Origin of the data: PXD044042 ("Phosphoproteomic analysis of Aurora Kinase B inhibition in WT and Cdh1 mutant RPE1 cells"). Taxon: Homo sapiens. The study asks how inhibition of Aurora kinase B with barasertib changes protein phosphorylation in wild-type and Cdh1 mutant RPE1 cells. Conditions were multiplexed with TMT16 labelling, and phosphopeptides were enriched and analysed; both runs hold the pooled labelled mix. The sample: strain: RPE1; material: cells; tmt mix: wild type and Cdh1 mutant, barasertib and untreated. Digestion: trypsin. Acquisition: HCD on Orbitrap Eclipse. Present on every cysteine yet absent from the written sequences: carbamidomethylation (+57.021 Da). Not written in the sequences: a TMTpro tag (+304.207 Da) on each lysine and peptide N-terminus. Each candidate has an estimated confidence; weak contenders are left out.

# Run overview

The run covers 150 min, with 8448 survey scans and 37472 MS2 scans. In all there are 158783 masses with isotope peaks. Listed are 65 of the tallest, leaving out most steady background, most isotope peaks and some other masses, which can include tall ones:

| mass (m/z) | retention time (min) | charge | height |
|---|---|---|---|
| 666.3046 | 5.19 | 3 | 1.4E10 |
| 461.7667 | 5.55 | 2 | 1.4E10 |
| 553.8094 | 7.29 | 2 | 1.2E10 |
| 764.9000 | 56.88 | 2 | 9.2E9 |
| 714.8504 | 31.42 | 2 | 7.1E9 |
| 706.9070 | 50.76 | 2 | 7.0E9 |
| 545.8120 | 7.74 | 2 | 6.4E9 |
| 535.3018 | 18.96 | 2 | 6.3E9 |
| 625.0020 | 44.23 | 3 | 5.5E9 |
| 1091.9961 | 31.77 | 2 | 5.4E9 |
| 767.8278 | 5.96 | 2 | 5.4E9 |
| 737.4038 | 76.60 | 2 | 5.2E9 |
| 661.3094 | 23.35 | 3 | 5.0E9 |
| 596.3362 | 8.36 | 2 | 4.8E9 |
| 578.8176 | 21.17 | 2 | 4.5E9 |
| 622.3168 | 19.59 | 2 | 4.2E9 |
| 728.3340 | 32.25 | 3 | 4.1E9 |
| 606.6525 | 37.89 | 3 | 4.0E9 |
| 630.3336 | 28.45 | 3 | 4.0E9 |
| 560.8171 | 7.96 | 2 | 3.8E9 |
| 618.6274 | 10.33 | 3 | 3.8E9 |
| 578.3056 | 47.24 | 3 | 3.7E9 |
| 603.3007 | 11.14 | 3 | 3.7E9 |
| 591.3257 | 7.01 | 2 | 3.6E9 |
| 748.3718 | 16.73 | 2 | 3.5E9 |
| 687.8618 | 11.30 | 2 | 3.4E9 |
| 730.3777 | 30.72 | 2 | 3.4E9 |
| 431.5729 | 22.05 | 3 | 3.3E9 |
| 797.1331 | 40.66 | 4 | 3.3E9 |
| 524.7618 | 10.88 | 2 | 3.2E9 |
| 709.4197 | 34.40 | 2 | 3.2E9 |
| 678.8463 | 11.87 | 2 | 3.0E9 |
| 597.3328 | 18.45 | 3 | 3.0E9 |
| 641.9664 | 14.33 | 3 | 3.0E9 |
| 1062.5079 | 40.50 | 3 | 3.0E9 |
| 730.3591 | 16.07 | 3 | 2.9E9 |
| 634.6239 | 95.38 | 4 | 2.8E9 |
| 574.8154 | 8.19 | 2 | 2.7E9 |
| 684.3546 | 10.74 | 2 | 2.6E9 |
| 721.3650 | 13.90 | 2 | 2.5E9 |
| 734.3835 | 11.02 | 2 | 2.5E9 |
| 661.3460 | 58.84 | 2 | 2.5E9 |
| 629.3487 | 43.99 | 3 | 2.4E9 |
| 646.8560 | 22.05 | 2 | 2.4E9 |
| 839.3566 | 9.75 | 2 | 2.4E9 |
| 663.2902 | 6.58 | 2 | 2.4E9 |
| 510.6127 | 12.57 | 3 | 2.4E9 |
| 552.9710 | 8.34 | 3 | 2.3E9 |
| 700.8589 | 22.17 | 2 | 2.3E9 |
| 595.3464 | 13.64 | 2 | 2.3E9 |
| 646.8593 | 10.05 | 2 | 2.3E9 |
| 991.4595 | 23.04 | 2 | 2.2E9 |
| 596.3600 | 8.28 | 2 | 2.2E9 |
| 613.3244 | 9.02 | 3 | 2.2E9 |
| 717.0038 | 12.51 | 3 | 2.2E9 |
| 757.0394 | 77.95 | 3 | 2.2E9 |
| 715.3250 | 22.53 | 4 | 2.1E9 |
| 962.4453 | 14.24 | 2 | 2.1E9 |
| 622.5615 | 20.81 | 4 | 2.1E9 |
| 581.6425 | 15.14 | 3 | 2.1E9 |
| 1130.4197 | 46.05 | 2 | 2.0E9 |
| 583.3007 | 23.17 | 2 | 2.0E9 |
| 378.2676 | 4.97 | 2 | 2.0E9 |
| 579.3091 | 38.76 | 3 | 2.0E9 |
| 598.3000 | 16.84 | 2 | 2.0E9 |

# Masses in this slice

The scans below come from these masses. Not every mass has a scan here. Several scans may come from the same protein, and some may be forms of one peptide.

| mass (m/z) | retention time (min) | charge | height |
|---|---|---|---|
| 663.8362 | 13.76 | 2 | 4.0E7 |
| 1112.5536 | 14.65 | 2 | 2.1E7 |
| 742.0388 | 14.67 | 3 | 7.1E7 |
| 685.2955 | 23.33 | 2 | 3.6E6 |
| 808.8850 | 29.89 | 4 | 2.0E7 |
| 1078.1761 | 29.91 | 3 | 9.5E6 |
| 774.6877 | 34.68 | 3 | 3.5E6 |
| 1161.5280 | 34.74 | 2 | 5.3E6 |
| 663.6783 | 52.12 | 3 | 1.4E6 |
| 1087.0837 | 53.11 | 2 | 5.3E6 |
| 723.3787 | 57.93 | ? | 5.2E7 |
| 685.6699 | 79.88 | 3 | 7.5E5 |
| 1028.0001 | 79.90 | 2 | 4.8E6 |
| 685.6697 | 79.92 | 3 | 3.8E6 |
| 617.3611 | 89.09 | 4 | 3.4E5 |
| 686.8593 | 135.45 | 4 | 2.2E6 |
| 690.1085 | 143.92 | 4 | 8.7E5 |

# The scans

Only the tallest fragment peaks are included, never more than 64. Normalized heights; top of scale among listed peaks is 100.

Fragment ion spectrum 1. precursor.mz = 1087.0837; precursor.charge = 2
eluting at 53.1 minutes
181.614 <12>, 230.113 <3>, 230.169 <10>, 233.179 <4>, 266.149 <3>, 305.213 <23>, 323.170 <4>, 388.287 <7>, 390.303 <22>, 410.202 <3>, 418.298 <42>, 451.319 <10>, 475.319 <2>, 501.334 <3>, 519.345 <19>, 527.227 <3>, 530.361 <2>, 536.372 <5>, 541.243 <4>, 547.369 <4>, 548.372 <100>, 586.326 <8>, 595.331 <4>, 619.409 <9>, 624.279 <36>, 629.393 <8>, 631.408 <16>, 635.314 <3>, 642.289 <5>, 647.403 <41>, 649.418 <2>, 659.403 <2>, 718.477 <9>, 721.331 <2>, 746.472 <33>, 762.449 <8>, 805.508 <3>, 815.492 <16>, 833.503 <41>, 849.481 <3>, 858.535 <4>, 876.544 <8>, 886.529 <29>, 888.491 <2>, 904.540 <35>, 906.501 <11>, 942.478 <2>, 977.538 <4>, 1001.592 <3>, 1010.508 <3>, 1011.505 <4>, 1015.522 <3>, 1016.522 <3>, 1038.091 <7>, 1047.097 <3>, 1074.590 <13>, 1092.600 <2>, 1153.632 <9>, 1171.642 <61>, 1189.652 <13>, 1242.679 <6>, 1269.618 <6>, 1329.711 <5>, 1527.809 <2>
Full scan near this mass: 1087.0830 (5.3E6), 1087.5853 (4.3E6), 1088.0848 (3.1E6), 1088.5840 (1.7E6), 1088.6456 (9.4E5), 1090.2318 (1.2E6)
Matched peaks: 230.113 internal TQ; 266.149 internal APP; 305.213 tag ion; 323.170 internal PPAG; 390.303 a1; 410.202 internal PPAGS; 418.298 b1; 451.319 y1; 501.334 b2-H2O; 519.345 b2; 530.361 y2-H2O; 541.243 internal PPAGSM; 548.372 y2; 586.326 y9-H3PO4 2+; 619.409 a3; 629.393 b3-H2O; 631.408 y3-H3PO4; 635.314 y9 2+; 647.403 b3; 718.477 a4; 746.472 b4; 762.449 y4-H3PO4; 805.508 a5; 815.492 b5-H2O; 833.503 b5; 849.481 y5-H3PO4; 876.544 a6; 886.529 b6-H2O; 904.540 b6; 906.501 y6-H3PO4; 977.538 y7-H3PO4; 1001.592 b7; 1038.091 precursor-H3PO4 2+; 1074.590 y8-H3PO4; 1171.642 y9-H3PO4; 1242.679 y10-H3PO4; 1269.618 y9; 1329.711 y11-H3PO4; 1527.809 b13-H3PO4
Top candidate: ITQVSAPPAGSMT[Phospho]PK (prob. 80%); alternatively ITQVSAPPAGS[Phospho]MTPK (prob. 15%)
Source protein: PTB domain-containing engulfment adapter protein 1 (GULP1, Q9UBP9)

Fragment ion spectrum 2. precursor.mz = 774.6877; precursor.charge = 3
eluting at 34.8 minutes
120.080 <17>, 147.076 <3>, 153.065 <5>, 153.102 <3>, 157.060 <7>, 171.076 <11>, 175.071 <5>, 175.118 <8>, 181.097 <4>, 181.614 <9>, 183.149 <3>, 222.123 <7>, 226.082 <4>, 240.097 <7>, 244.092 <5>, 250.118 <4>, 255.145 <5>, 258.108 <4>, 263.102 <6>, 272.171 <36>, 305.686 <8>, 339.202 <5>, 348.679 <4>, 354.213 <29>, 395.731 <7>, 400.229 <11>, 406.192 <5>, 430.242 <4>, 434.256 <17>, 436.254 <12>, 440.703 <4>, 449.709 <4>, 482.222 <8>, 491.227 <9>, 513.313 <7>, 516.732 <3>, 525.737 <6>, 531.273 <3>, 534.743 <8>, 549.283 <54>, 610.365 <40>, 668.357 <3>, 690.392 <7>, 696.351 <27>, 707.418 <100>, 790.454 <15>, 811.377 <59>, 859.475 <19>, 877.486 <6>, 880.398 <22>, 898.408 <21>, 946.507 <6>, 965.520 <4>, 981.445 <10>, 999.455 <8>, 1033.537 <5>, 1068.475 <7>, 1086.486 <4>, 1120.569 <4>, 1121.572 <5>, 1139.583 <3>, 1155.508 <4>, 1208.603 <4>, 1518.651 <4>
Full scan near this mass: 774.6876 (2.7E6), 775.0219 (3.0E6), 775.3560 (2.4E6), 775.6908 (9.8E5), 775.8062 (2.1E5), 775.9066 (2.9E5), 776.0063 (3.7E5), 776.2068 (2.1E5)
Matched peaks: 120.080 imm. F; 147.076 internal SS-CO; 157.060 internal SS-H2O; 175.071 internal SS; 175.118 y1; 255.145 y2-NH3; 263.102 internal DF; 272.171 y2; 305.686 y5 2+; 339.202 internal PLQ; 354.213 y6 2+; 395.731 y7-H3PO4 2+; 400.229 y3; 434.256 b1; 436.254 internal PPLQ; 513.313 y4; 531.273 b2-H2O; 549.283 b2; 610.365 y5; 668.357 a3; 690.392 y6-NH3; 696.351 b3; 707.418 y6; 790.454 y7-H3PO4; 811.377 b4; 877.486 y8-H3PO4; 880.398 b5-H2O; 898.408 b5; 981.445 b6-H2O; 999.455 b6; 1068.475 b7-H2O; 1086.486 b7; 1155.508 b8-H2O
Top candidate: EDFDSTSSSSST[Phospho]PPLQPR (prob. 95%)
Source protein: Cullin-4B (CUL4B, Q13620)

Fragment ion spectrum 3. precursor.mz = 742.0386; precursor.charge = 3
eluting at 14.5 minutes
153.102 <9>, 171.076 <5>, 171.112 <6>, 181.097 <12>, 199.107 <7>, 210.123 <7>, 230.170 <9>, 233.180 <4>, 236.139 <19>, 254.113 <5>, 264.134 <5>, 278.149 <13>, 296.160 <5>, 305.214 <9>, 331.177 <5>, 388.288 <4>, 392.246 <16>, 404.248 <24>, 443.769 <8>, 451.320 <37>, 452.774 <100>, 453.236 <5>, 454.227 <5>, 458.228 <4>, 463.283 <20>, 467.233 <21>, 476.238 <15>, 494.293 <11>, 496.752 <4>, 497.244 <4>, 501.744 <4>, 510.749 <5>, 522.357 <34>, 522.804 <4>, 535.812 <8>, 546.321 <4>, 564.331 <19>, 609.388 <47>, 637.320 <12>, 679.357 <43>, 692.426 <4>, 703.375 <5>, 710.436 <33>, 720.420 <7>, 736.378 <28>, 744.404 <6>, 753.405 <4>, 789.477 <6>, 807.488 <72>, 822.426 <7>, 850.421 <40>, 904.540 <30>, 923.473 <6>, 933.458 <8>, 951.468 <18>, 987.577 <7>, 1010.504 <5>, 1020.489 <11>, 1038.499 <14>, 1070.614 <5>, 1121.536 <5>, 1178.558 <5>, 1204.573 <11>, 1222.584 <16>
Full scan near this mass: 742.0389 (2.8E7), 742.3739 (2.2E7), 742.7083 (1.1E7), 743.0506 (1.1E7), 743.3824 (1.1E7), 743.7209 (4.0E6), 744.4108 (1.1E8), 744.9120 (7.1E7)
Matched peaks: 171.112 internal PT-CO; 181.097 internal PT-H2O; 199.107 internal PT; 278.149 internal PPT-H2O; 296.160 internal PPT; 305.214 tag ion; 392.246 b1; 404.248 y5 2+; 443.769 y6-H2O 2+; 451.320 y1; 452.774 y6 2+; 454.227 internal PPTSA; 463.283 b2; 494.293 y7-H3PO4 2+; 522.357 y2; 546.321 b3-H2O; 564.331 b3; 609.388 y3; 637.320 y9 2+; 679.357 b4; 692.426 y4-H2O; 710.436 y4; 736.378 b5; 789.477 y5-H2O; 807.488 y5; 822.426 a6; 850.421 b6; 904.540 y6; 923.473 a7; 933.458 b7-H2O; 951.468 b7; 987.577 y7-H3PO4; 1010.504 a8; 1020.489 b8-H2O; 1038.499 b8; 1121.536 b9-H2O; 1222.584 b10-H3PO4
Top candidate: SATDGNTSTT[Phospho]PPTSAK (prob. 95%)
Source protein: Cullin-4B (CUL4B, Q13620)

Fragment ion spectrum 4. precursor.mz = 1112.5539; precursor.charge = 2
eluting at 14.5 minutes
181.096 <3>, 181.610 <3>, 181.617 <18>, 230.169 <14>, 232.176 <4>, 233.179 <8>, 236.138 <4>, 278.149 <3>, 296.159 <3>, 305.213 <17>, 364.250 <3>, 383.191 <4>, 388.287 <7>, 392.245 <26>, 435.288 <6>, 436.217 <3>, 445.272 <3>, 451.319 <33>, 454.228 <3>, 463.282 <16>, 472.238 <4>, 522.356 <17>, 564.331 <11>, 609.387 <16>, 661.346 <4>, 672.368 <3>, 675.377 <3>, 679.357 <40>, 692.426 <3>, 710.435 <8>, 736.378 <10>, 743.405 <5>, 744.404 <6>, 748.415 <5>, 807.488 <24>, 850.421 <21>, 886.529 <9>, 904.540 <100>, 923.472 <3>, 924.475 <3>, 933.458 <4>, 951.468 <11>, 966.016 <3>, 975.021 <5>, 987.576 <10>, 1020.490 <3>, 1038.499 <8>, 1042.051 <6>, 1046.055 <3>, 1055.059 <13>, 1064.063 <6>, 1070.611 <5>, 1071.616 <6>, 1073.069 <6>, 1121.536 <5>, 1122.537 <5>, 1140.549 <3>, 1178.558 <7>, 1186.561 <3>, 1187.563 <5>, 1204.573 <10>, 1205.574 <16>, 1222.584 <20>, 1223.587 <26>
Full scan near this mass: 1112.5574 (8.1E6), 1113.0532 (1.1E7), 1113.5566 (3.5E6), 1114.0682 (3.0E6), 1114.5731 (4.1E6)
The same neutral mass as scan 3, in a different charge state and at about the same time. Shared peaks include scan 3's b7, b8, y1, y2, y3, y4, y5 and y6.
Matched peaks: 278.149 internal PPT-H2O; 296.159 internal PPT; 305.213 tag ion; 364.250 a1; 383.191 internal PPTS; 392.245 b1; 435.288 a2; 445.272 b2-H2O; 451.319 y1; 454.228 internal PPTSA; 463.282 b2; 522.356 y2; 564.331 b3; 609.387 y3; 661.346 b4-H2O; 679.357 b4; 692.426 y4-H2O; 710.435 y4; 736.378 b5; 807.488 y5; 850.421 b6; 886.529 y6-H2O; 904.540 y6; 923.472 a7; 924.475 a7 isotope; 933.458 b7-H2O; 951.468 b7; 987.576 y7-H3PO4; 1020.490 b8-H2O; 1038.499 b8; 1121.536 b9-H2O; 1122.537 b9-H2O isotope; 1222.584 b10-H3PO4; 1223.587 b10-H3PO4 isotope
Top candidate: SATDGNTSTT[Phospho]PPTSAK (prob. 95%)
Source protein: Cullin-4B (CUL4B, Q13620)

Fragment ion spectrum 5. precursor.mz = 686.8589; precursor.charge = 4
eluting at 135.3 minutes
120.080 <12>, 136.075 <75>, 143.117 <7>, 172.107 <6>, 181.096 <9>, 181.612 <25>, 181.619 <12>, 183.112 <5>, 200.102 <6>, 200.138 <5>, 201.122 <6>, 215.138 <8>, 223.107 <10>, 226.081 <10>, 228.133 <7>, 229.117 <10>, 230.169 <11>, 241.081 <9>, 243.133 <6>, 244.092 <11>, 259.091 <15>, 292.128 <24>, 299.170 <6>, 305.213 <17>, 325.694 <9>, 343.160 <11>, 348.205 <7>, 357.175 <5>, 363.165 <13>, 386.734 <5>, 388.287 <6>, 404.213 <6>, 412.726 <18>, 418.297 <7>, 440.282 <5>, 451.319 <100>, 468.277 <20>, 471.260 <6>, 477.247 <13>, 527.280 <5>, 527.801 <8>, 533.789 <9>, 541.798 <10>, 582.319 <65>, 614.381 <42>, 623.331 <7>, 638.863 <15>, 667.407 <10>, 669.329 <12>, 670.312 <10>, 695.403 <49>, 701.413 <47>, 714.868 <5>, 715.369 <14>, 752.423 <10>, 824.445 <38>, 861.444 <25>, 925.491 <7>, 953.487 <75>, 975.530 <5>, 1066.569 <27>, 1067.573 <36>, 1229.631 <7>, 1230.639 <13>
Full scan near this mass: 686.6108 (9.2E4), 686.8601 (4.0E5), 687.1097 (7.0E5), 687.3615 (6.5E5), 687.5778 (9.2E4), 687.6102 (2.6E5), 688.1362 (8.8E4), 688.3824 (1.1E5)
Matched peaks: 136.075 imm. Y; 172.107 internal QA-CO; 200.102 internal QA; 200.138 internal NL-CO; 201.122 internal VE-CO; 215.138 internal LE-CO; 226.081 internal EN-H2O; 228.133 internal NL; 229.117 internal VE; 241.081 internal EE-H2O; 243.133 internal LE; 244.092 internal EN; 259.091 internal EE; 292.128 internal YQ; 299.170 internal QAV; 305.213 tag ion; 343.160 internal VEN; 357.175 internal NLE; 363.165 internal YQA; 440.282 a1; 451.319 y1; 468.277 b1; 582.319 b2; 614.381 y2; 667.407 a3; 695.403 b3; 701.413 y3; 824.445 b4; 861.444 y4; 925.491 a5; 953.487 b5; 1066.569 b6; 1067.573 b6 isotope; 1229.631 b7
Top candidate: YNLEELYQAVENLCSYK (prob. 99%)
Source protein: Cullin-4B (CUL4B, Q13620)

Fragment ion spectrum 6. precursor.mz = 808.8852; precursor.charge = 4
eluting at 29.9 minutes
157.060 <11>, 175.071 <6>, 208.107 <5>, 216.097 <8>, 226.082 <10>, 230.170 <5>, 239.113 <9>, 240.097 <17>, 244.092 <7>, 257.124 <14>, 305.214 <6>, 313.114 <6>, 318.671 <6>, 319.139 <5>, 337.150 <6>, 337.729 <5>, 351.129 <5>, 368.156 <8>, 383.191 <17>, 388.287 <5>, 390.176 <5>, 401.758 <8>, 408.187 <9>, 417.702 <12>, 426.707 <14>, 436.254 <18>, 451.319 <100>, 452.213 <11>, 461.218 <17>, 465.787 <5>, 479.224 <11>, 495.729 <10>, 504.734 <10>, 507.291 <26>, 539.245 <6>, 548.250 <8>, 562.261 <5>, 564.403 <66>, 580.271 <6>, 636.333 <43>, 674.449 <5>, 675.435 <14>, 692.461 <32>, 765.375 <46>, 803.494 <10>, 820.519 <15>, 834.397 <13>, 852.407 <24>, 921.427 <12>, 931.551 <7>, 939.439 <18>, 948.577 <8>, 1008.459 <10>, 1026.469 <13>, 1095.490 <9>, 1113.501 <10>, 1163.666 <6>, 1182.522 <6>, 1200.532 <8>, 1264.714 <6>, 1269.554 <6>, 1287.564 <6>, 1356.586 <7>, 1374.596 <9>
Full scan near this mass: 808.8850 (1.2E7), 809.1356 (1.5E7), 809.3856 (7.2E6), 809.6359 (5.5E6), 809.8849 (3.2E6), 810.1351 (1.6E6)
Matched peaks: 157.060 internal SS-H2O; 175.071 internal SS; 216.097 internal SQ; 257.124 internal QQ; 305.214 tag ion; 436.254 b1; 451.319 y1; 507.291 b2; 564.403 y2; 636.333 b3; 674.449 y3-H2O; 675.435 y3-NH3; 692.461 y3; 765.375 b4; 803.494 y4-NH3; 820.519 y4; 834.397 b5-H2O; 852.407 b5; 921.427 b6-H2O; 931.551 y5-NH3; 939.439 b6; 948.577 y5; 1008.459 b7-H2O; 1026.469 b7; 1095.490 b8-H2O; 1113.501 b8; 1163.666 y7; 1182.522 b9-H2O; 1200.532 b9; 1264.714 y8; 1269.554 b10-H2O; 1287.564 b10; 1356.586 b11-H2O; 1374.596 b11
Top candidate: MAEESSSSSSSSS[Phospho]PTAATSQQQQLK (prob. 70%); alternatively MAEESSSSSSSS[Phospho]SPTAATSQQQQLK (prob. 10%); alternatively MAEESSSSSSSSSPT[Phospho]AATSQQQQLK (prob. 10%)
Source protein: Cullin-4B (CUL4B, Q13620)

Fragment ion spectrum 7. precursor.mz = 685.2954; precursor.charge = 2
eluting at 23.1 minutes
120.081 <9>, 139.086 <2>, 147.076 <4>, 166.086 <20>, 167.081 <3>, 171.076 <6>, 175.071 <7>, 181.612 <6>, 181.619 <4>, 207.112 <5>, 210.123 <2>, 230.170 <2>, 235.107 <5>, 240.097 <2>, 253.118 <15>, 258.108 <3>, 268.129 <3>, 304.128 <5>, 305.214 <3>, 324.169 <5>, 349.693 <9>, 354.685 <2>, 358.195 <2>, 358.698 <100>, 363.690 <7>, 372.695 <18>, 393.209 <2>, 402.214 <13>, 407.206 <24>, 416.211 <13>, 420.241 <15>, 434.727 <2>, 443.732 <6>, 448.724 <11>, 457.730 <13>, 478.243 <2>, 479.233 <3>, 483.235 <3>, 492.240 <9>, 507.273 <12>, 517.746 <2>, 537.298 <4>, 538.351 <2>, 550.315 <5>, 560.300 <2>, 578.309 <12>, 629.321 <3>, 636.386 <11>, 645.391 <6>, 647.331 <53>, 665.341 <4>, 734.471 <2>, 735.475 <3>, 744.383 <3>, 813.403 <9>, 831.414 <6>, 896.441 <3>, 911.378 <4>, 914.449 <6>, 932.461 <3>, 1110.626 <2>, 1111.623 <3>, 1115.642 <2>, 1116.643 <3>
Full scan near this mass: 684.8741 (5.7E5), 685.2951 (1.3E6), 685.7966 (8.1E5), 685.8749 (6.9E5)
Matched peaks: 120.081 imm. F; 166.086 y1; 235.107 y2-H2O; 253.118 y2; 305.214 tag ion; 420.241 b1; 507.273 b2; 550.315 a3; 560.300 b3-H2O; 578.309 b3; 647.331 b4-H3PO4; 744.383 b5-H3PO4; 831.414 b6-H3PO4; 911.378 b6-H2O; 932.461 b7-H3PO4
Top candidate: DSAS[Phospho]PSTSSF (prob. 95%)
Source protein: Cullin-4B (CUL4B, Q13620)

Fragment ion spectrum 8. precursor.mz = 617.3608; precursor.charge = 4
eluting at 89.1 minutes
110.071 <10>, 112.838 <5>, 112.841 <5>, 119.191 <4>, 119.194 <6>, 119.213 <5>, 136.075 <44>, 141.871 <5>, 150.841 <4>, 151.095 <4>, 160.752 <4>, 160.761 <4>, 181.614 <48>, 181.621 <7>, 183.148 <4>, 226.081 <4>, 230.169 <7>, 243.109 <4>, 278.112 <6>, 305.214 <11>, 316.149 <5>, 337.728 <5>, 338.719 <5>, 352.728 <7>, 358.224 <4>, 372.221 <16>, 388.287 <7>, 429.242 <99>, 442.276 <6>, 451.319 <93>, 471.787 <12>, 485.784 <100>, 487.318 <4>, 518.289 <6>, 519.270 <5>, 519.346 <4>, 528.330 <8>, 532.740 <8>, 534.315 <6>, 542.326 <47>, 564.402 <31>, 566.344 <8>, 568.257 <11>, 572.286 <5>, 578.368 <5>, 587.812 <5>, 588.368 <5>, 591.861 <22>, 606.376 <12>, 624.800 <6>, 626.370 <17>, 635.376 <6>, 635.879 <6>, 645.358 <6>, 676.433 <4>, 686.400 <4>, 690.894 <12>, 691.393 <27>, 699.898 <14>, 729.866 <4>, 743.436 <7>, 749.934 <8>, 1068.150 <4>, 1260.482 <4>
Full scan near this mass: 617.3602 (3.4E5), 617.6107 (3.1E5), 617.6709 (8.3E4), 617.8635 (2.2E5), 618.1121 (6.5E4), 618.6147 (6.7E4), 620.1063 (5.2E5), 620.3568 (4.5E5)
Matched peaks: 110.071 imm. H; 136.075 imm. Y; 243.109 internal NQ; 278.112 internal YN; 305.214 tag ion; 316.149 internal VSE; 372.221 b4 2+; 429.242 b5 2+; 451.319 y1; 485.784 b6 2+; 519.346 b2; 542.326 b7 2+; 564.402 y2; 588.368 b3-H2O; 591.861 b8 2+; 606.376 b3; 626.370 b9-H2O 2+; 635.376 b9 2+; 635.879 b9 2+ isotope; 690.894 b10-H2O 2+; 699.898 b10 2+; 743.436 b4
Top candidate: TLSHNLLVSEVYNQLK (prob. 99%)
Source protein: Cullin-4B (CUL4B, Q13620)

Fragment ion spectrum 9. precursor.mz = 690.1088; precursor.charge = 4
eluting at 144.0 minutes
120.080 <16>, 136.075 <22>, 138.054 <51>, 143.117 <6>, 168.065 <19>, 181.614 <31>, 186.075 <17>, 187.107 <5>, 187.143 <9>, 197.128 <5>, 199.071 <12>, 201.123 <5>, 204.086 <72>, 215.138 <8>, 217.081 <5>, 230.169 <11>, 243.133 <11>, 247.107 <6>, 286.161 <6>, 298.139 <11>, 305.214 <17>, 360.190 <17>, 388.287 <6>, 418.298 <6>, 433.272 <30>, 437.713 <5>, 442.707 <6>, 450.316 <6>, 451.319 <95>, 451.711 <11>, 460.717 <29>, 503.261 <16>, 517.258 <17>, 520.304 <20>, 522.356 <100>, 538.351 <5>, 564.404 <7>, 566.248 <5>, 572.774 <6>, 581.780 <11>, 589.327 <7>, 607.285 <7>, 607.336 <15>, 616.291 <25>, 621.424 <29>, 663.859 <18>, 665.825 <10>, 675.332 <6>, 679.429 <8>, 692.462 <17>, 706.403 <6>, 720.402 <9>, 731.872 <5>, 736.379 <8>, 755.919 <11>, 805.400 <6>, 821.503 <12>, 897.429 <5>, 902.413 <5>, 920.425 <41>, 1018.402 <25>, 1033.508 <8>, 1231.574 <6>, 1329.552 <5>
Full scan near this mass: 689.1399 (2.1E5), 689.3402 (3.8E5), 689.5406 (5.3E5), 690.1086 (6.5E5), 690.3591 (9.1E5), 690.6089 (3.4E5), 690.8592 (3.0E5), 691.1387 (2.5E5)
Matched peaks: 136.075 imm. Y; 187.107 internal SV; 187.143 internal TI-CO; 197.128 internal TI-H2O; 199.071 internal SE-H2O; 215.138 internal TI; 217.081 internal SE; 243.133 internal IE; 305.214 tag ion; 433.272 b1; 451.319 y1; 520.304 b2; 522.356 y2; 589.327 b3-H2O; 607.336 b3; 621.424 y3; 692.462 y4; 736.379 b4; 805.400 b5-H3PO4; 821.503 y5; 920.425 b6-H3PO4; 1018.402 b6; 1033.508 b7-H3PO4; 1329.552 b9-H2O
Top candidate: QSSES[Phospho]DIESVIYTIEAVAK (prob. 98%)
Source protein: HMG box transcription factor BBX (BBX, Q8WY36)

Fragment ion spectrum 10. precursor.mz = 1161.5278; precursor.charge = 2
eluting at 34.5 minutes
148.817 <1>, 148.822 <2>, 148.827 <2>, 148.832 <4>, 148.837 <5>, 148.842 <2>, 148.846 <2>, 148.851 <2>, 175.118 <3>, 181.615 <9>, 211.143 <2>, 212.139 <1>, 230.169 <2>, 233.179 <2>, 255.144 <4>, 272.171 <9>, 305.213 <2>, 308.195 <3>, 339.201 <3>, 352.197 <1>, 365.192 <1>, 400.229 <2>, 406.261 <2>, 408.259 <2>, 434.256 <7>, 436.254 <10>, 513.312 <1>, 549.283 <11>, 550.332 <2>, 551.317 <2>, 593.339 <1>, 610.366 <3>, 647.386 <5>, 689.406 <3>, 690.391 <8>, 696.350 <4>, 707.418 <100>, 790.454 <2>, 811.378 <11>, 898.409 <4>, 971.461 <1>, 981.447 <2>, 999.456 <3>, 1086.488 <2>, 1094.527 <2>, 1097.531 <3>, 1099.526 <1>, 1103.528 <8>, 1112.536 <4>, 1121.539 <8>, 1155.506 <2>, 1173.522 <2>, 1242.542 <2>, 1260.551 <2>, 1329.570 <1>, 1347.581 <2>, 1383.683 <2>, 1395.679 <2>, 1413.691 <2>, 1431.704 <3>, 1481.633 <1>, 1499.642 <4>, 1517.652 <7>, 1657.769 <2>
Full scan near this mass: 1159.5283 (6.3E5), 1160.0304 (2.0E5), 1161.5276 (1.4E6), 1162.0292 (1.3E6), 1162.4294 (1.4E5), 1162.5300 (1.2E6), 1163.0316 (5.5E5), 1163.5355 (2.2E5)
Same neutral mass as scan 2, in a different charge state and at about the same time. Recurring here: scan 2's b6, b7, y1, y2, y3, y4, y5 and y6.
Matched peaks: 175.118 y1; 211.143 internal PL; 255.144 y2-NH3; 272.171 y2; 305.213 tag ion; 308.195 internal PPL; 339.201 internal PLQ; 400.229 y3; 406.261 a1; 434.256 b1; 436.254 internal PPLQ; 513.312 y4; 549.283 b2; 593.339 y5-NH3; 610.366 y5; 690.391 y6-NH3; 696.350 b3; 707.418 y6; 790.454 y7-H3PO4; 811.378 b4; 898.409 b5; 971.461 a6; 981.447 b6-H2O; 999.456 b6; 1086.488 b7; 1112.536 precursor-H3PO4 2+; 1155.506 b8-H2O; 1173.522 b8; 1242.542 b9-H2O; 1260.551 b9; 1329.570 b10-H2O; 1347.581 b10; 1413.691 y14-H3PO4; 1517.652 b12-H3PO4
Top candidate: EDFDSTSSSSST[Phospho]PPLQPR (prob. 95%)
Source protein: Cullin-4B (CUL4B, Q13620)

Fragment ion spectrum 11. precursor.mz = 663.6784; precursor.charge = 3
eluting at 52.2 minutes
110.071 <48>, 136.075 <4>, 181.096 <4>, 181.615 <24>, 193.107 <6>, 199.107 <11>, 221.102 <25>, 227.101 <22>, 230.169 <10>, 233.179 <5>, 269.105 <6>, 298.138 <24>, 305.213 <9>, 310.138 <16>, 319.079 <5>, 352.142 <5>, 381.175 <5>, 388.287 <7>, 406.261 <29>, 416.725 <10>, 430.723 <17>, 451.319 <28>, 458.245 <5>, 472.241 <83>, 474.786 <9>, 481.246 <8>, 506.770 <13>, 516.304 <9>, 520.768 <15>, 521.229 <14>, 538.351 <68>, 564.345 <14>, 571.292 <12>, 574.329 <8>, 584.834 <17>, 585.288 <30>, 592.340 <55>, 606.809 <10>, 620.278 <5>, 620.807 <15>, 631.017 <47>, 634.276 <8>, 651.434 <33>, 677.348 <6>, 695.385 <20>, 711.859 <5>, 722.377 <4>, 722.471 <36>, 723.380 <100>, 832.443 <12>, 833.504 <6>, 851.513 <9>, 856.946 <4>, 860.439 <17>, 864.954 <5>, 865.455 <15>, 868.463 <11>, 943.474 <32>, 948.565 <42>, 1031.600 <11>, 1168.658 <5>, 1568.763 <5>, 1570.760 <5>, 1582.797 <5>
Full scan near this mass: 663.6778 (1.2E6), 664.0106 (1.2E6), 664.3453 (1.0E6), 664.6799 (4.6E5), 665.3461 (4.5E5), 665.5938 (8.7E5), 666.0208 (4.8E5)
Matched peaks: 110.071 imm. H; 199.107 internal PE-CO; 227.101 internal PE; 269.105 internal MH; 298.138 internal PEA; 305.213 tag ion; 319.079 internal HT[Phospho]; 406.261 b1; 430.723 b4 2+; 451.319 y1; 472.241 b5-H3PO4 2+; 474.786 y6 2+; 516.304 y7-H3PO4 2+; 520.768 b6-H3PO4 2+; 521.229 b5 2+; 538.351 y2; 564.345 a2; 574.329 b2-H2O; 584.834 y8-H3PO4 2+; 585.288 b7-H3PO4 2+; 592.340 b2; 620.807 b8-H3PO4 2+; 631.017 precursor-H3PO4 3+; 634.276 b7 2+; 651.434 y3; 677.348 b9-H3PO4 2+; 695.385 a3; 722.471 y4; 723.380 b3; 832.443 a4; 833.504 y5-H2O; 851.513 y5; 860.439 b4; 943.474 b5-H3PO4; 948.565 y6; 1031.600 y7-H3PO4; 1168.658 y8-H3PO4
Top candidate: TWMHT[Phospho]PEALSK (prob. 99%)
Source protein: PTB domain-containing engulfment adapter protein 1 (GULP1, Q9UBP9)

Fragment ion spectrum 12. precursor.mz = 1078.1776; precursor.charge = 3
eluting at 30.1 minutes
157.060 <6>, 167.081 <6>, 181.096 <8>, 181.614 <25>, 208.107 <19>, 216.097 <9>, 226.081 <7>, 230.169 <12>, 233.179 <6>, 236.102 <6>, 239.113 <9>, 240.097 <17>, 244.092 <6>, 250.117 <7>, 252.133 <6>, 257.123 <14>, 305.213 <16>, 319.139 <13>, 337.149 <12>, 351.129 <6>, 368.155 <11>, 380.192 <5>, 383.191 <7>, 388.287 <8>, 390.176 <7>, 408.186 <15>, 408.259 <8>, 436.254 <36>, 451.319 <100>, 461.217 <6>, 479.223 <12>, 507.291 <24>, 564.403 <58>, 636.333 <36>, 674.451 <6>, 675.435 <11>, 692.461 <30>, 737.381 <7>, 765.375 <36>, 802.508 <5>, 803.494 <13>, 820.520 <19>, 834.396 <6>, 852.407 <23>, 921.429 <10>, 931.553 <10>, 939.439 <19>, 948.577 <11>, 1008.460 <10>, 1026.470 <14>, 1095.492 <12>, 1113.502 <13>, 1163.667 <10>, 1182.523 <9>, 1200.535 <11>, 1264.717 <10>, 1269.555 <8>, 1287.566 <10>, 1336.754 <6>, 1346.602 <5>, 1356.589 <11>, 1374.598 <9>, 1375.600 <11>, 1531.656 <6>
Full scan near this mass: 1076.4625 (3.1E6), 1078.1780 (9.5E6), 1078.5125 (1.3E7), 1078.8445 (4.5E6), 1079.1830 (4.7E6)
Matched peaks: 216.097 internal SQ; 257.123 internal QQ; 305.213 tag ion; 408.259 a1; 436.254 b1; 451.319 y1; 507.291 b2; 564.403 y2; 636.333 b3; 674.451 y3-H2O; 675.435 y3-NH3; 692.461 y3; 737.381 a4; 765.375 b4; 802.508 y4-H2O; 803.494 y4-NH3; 820.520 y4; 834.396 b5-H2O; 852.407 b5; 921.429 b6-H2O; 931.553 y5-NH3; 939.439 b6; 948.577 y5; 1008.460 b7-H2O; 1026.470 b7; 1095.492 b8-H2O; 1113.502 b8; 1163.667 y7; 1182.523 b9-H2O; 1200.535 b9; 1264.717 y8; 1269.555 b10-H2O; 1287.566 b10; 1346.602 a11; 1356.589 b11-H2O; 1374.598 b11; 1375.600 b11 isotope
Top candidate: MAEESSSSSSSSS[Phospho]PTAATSQQQQLK (prob. 75%); alternatively MAEESSSSSSSSSPT[Phospho]AATSQQQQLK (prob. 10%); alternatively MAEESSSSSSSS[Phospho]SPTAATSQQQQLK (prob. 10%)
Source protein: Cullin-4B (CUL4B, Q13620)

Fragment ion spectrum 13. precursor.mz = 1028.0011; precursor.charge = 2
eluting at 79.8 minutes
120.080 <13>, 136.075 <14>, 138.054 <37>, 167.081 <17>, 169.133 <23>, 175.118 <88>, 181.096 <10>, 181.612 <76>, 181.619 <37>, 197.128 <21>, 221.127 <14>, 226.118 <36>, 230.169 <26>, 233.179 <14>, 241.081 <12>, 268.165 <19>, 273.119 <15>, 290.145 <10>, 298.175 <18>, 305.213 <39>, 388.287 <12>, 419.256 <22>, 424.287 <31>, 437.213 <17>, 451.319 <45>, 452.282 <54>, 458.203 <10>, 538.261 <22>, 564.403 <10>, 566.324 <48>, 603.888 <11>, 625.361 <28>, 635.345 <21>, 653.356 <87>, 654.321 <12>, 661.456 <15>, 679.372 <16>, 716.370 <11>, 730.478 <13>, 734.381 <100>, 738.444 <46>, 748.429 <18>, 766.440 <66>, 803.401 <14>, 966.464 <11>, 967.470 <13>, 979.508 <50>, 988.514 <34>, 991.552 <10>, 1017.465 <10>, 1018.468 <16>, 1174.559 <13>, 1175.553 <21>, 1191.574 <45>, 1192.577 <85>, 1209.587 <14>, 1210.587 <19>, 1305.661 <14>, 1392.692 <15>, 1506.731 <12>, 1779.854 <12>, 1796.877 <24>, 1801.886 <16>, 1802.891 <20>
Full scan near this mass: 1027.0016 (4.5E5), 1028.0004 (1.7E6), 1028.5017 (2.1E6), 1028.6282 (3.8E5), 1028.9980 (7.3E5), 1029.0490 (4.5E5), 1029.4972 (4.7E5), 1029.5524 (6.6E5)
Matched peaks: 120.080 imm. F; 136.075 imm. Y; 169.133 internal PV-CO; 175.118 y1; 197.128 internal PV; 226.118 internal PQ; 273.119 y2-NH3; 290.145 y2; 298.175 internal SLP; 305.213 tag ion; 424.287 a1; 437.213 y3; 452.282 b1; 538.261 y4; 566.324 b2; 625.361 a3; 635.345 b3-H2O; 653.356 b3; 716.370 y6-H2O; 734.381 y6; 738.444 a4; 748.429 b4-H2O; 766.440 b4; 803.401 y7-H3PO4; 966.464 y8-H3PO4; 967.470 y8-H3PO4 isotope; 991.552 b6; 1191.574 y10-H3PO4
Top candidate: FNSLPQYS[Phospho]PVTFDR (prob. 99%)
Source protein: HMG box transcription factor BBX (BBX, Q8WY36)

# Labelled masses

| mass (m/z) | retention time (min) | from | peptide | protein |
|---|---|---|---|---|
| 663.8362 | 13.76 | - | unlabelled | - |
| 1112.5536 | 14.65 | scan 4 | SATDGNTSTT[Phospho]PPTSAK | CUL4B |
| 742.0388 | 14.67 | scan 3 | SATDGNTSTT[Phospho]PPTSAK | CUL4B |
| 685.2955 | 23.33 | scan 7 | DSAS[Phospho]PSTSSF | CUL4B |
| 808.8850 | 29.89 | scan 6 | MAEESSSSSSSSS[Phospho]PTAATSQQQQLK (site uncertain) | CUL4B |
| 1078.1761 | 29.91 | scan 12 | MAEESSSSSSSSS[Phospho]PTAATSQQQQLK (site uncertain) | CUL4B |
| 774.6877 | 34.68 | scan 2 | EDFDSTSSSSST[Phospho]PPLQPR | CUL4B |
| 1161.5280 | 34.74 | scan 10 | EDFDSTSSSSST[Phospho]PPLQPR | CUL4B |
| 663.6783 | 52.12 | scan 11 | TWMHT[Phospho]PEALSK | GULP1 |
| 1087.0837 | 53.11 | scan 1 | ITQVSAPPAGSMT[Phospho]PK (site uncertain) | GULP1 |
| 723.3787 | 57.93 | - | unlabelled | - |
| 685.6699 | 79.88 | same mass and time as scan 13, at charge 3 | FNSLPQYS[Phospho]PVTFDR | BBX |
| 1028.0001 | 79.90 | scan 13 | FNSLPQYS[Phospho]PVTFDR | BBX |
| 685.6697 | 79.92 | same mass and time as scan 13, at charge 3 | FNSLPQYS[Phospho]PVTFDR | BBX |
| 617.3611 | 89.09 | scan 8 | TLSHNLLVSEVYNQLK | CUL4B |
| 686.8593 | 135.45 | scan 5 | YNLEELYQAVENLCSYK | CUL4B |
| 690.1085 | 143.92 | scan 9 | QSSES[Phospho]DIESVIYTIEAVAK | BBX |

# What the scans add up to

- Scans 1 and 11: 2 peptides of PTB domain-containing engulfment adapter protein 1 (GULP1, Q9UBP9). These scans cover residues 12-22 and 196-210 of its 304 residues.
- Scans 2, 3, 4, 5, 6, 7, 8, 10 and 12: 6 peptides of Cullin-4B (CUL4B, Q13620). These scans cover residues 40-55, 74-101, 134-158, 235-251 and 863-878 of its 913 residues.
- Scans 9 and 13: 2 peptides of HMG box transcription factor BBX (BBX, Q8WY36). These scans cover residues 477-495 and 697-710 of its 941 residues.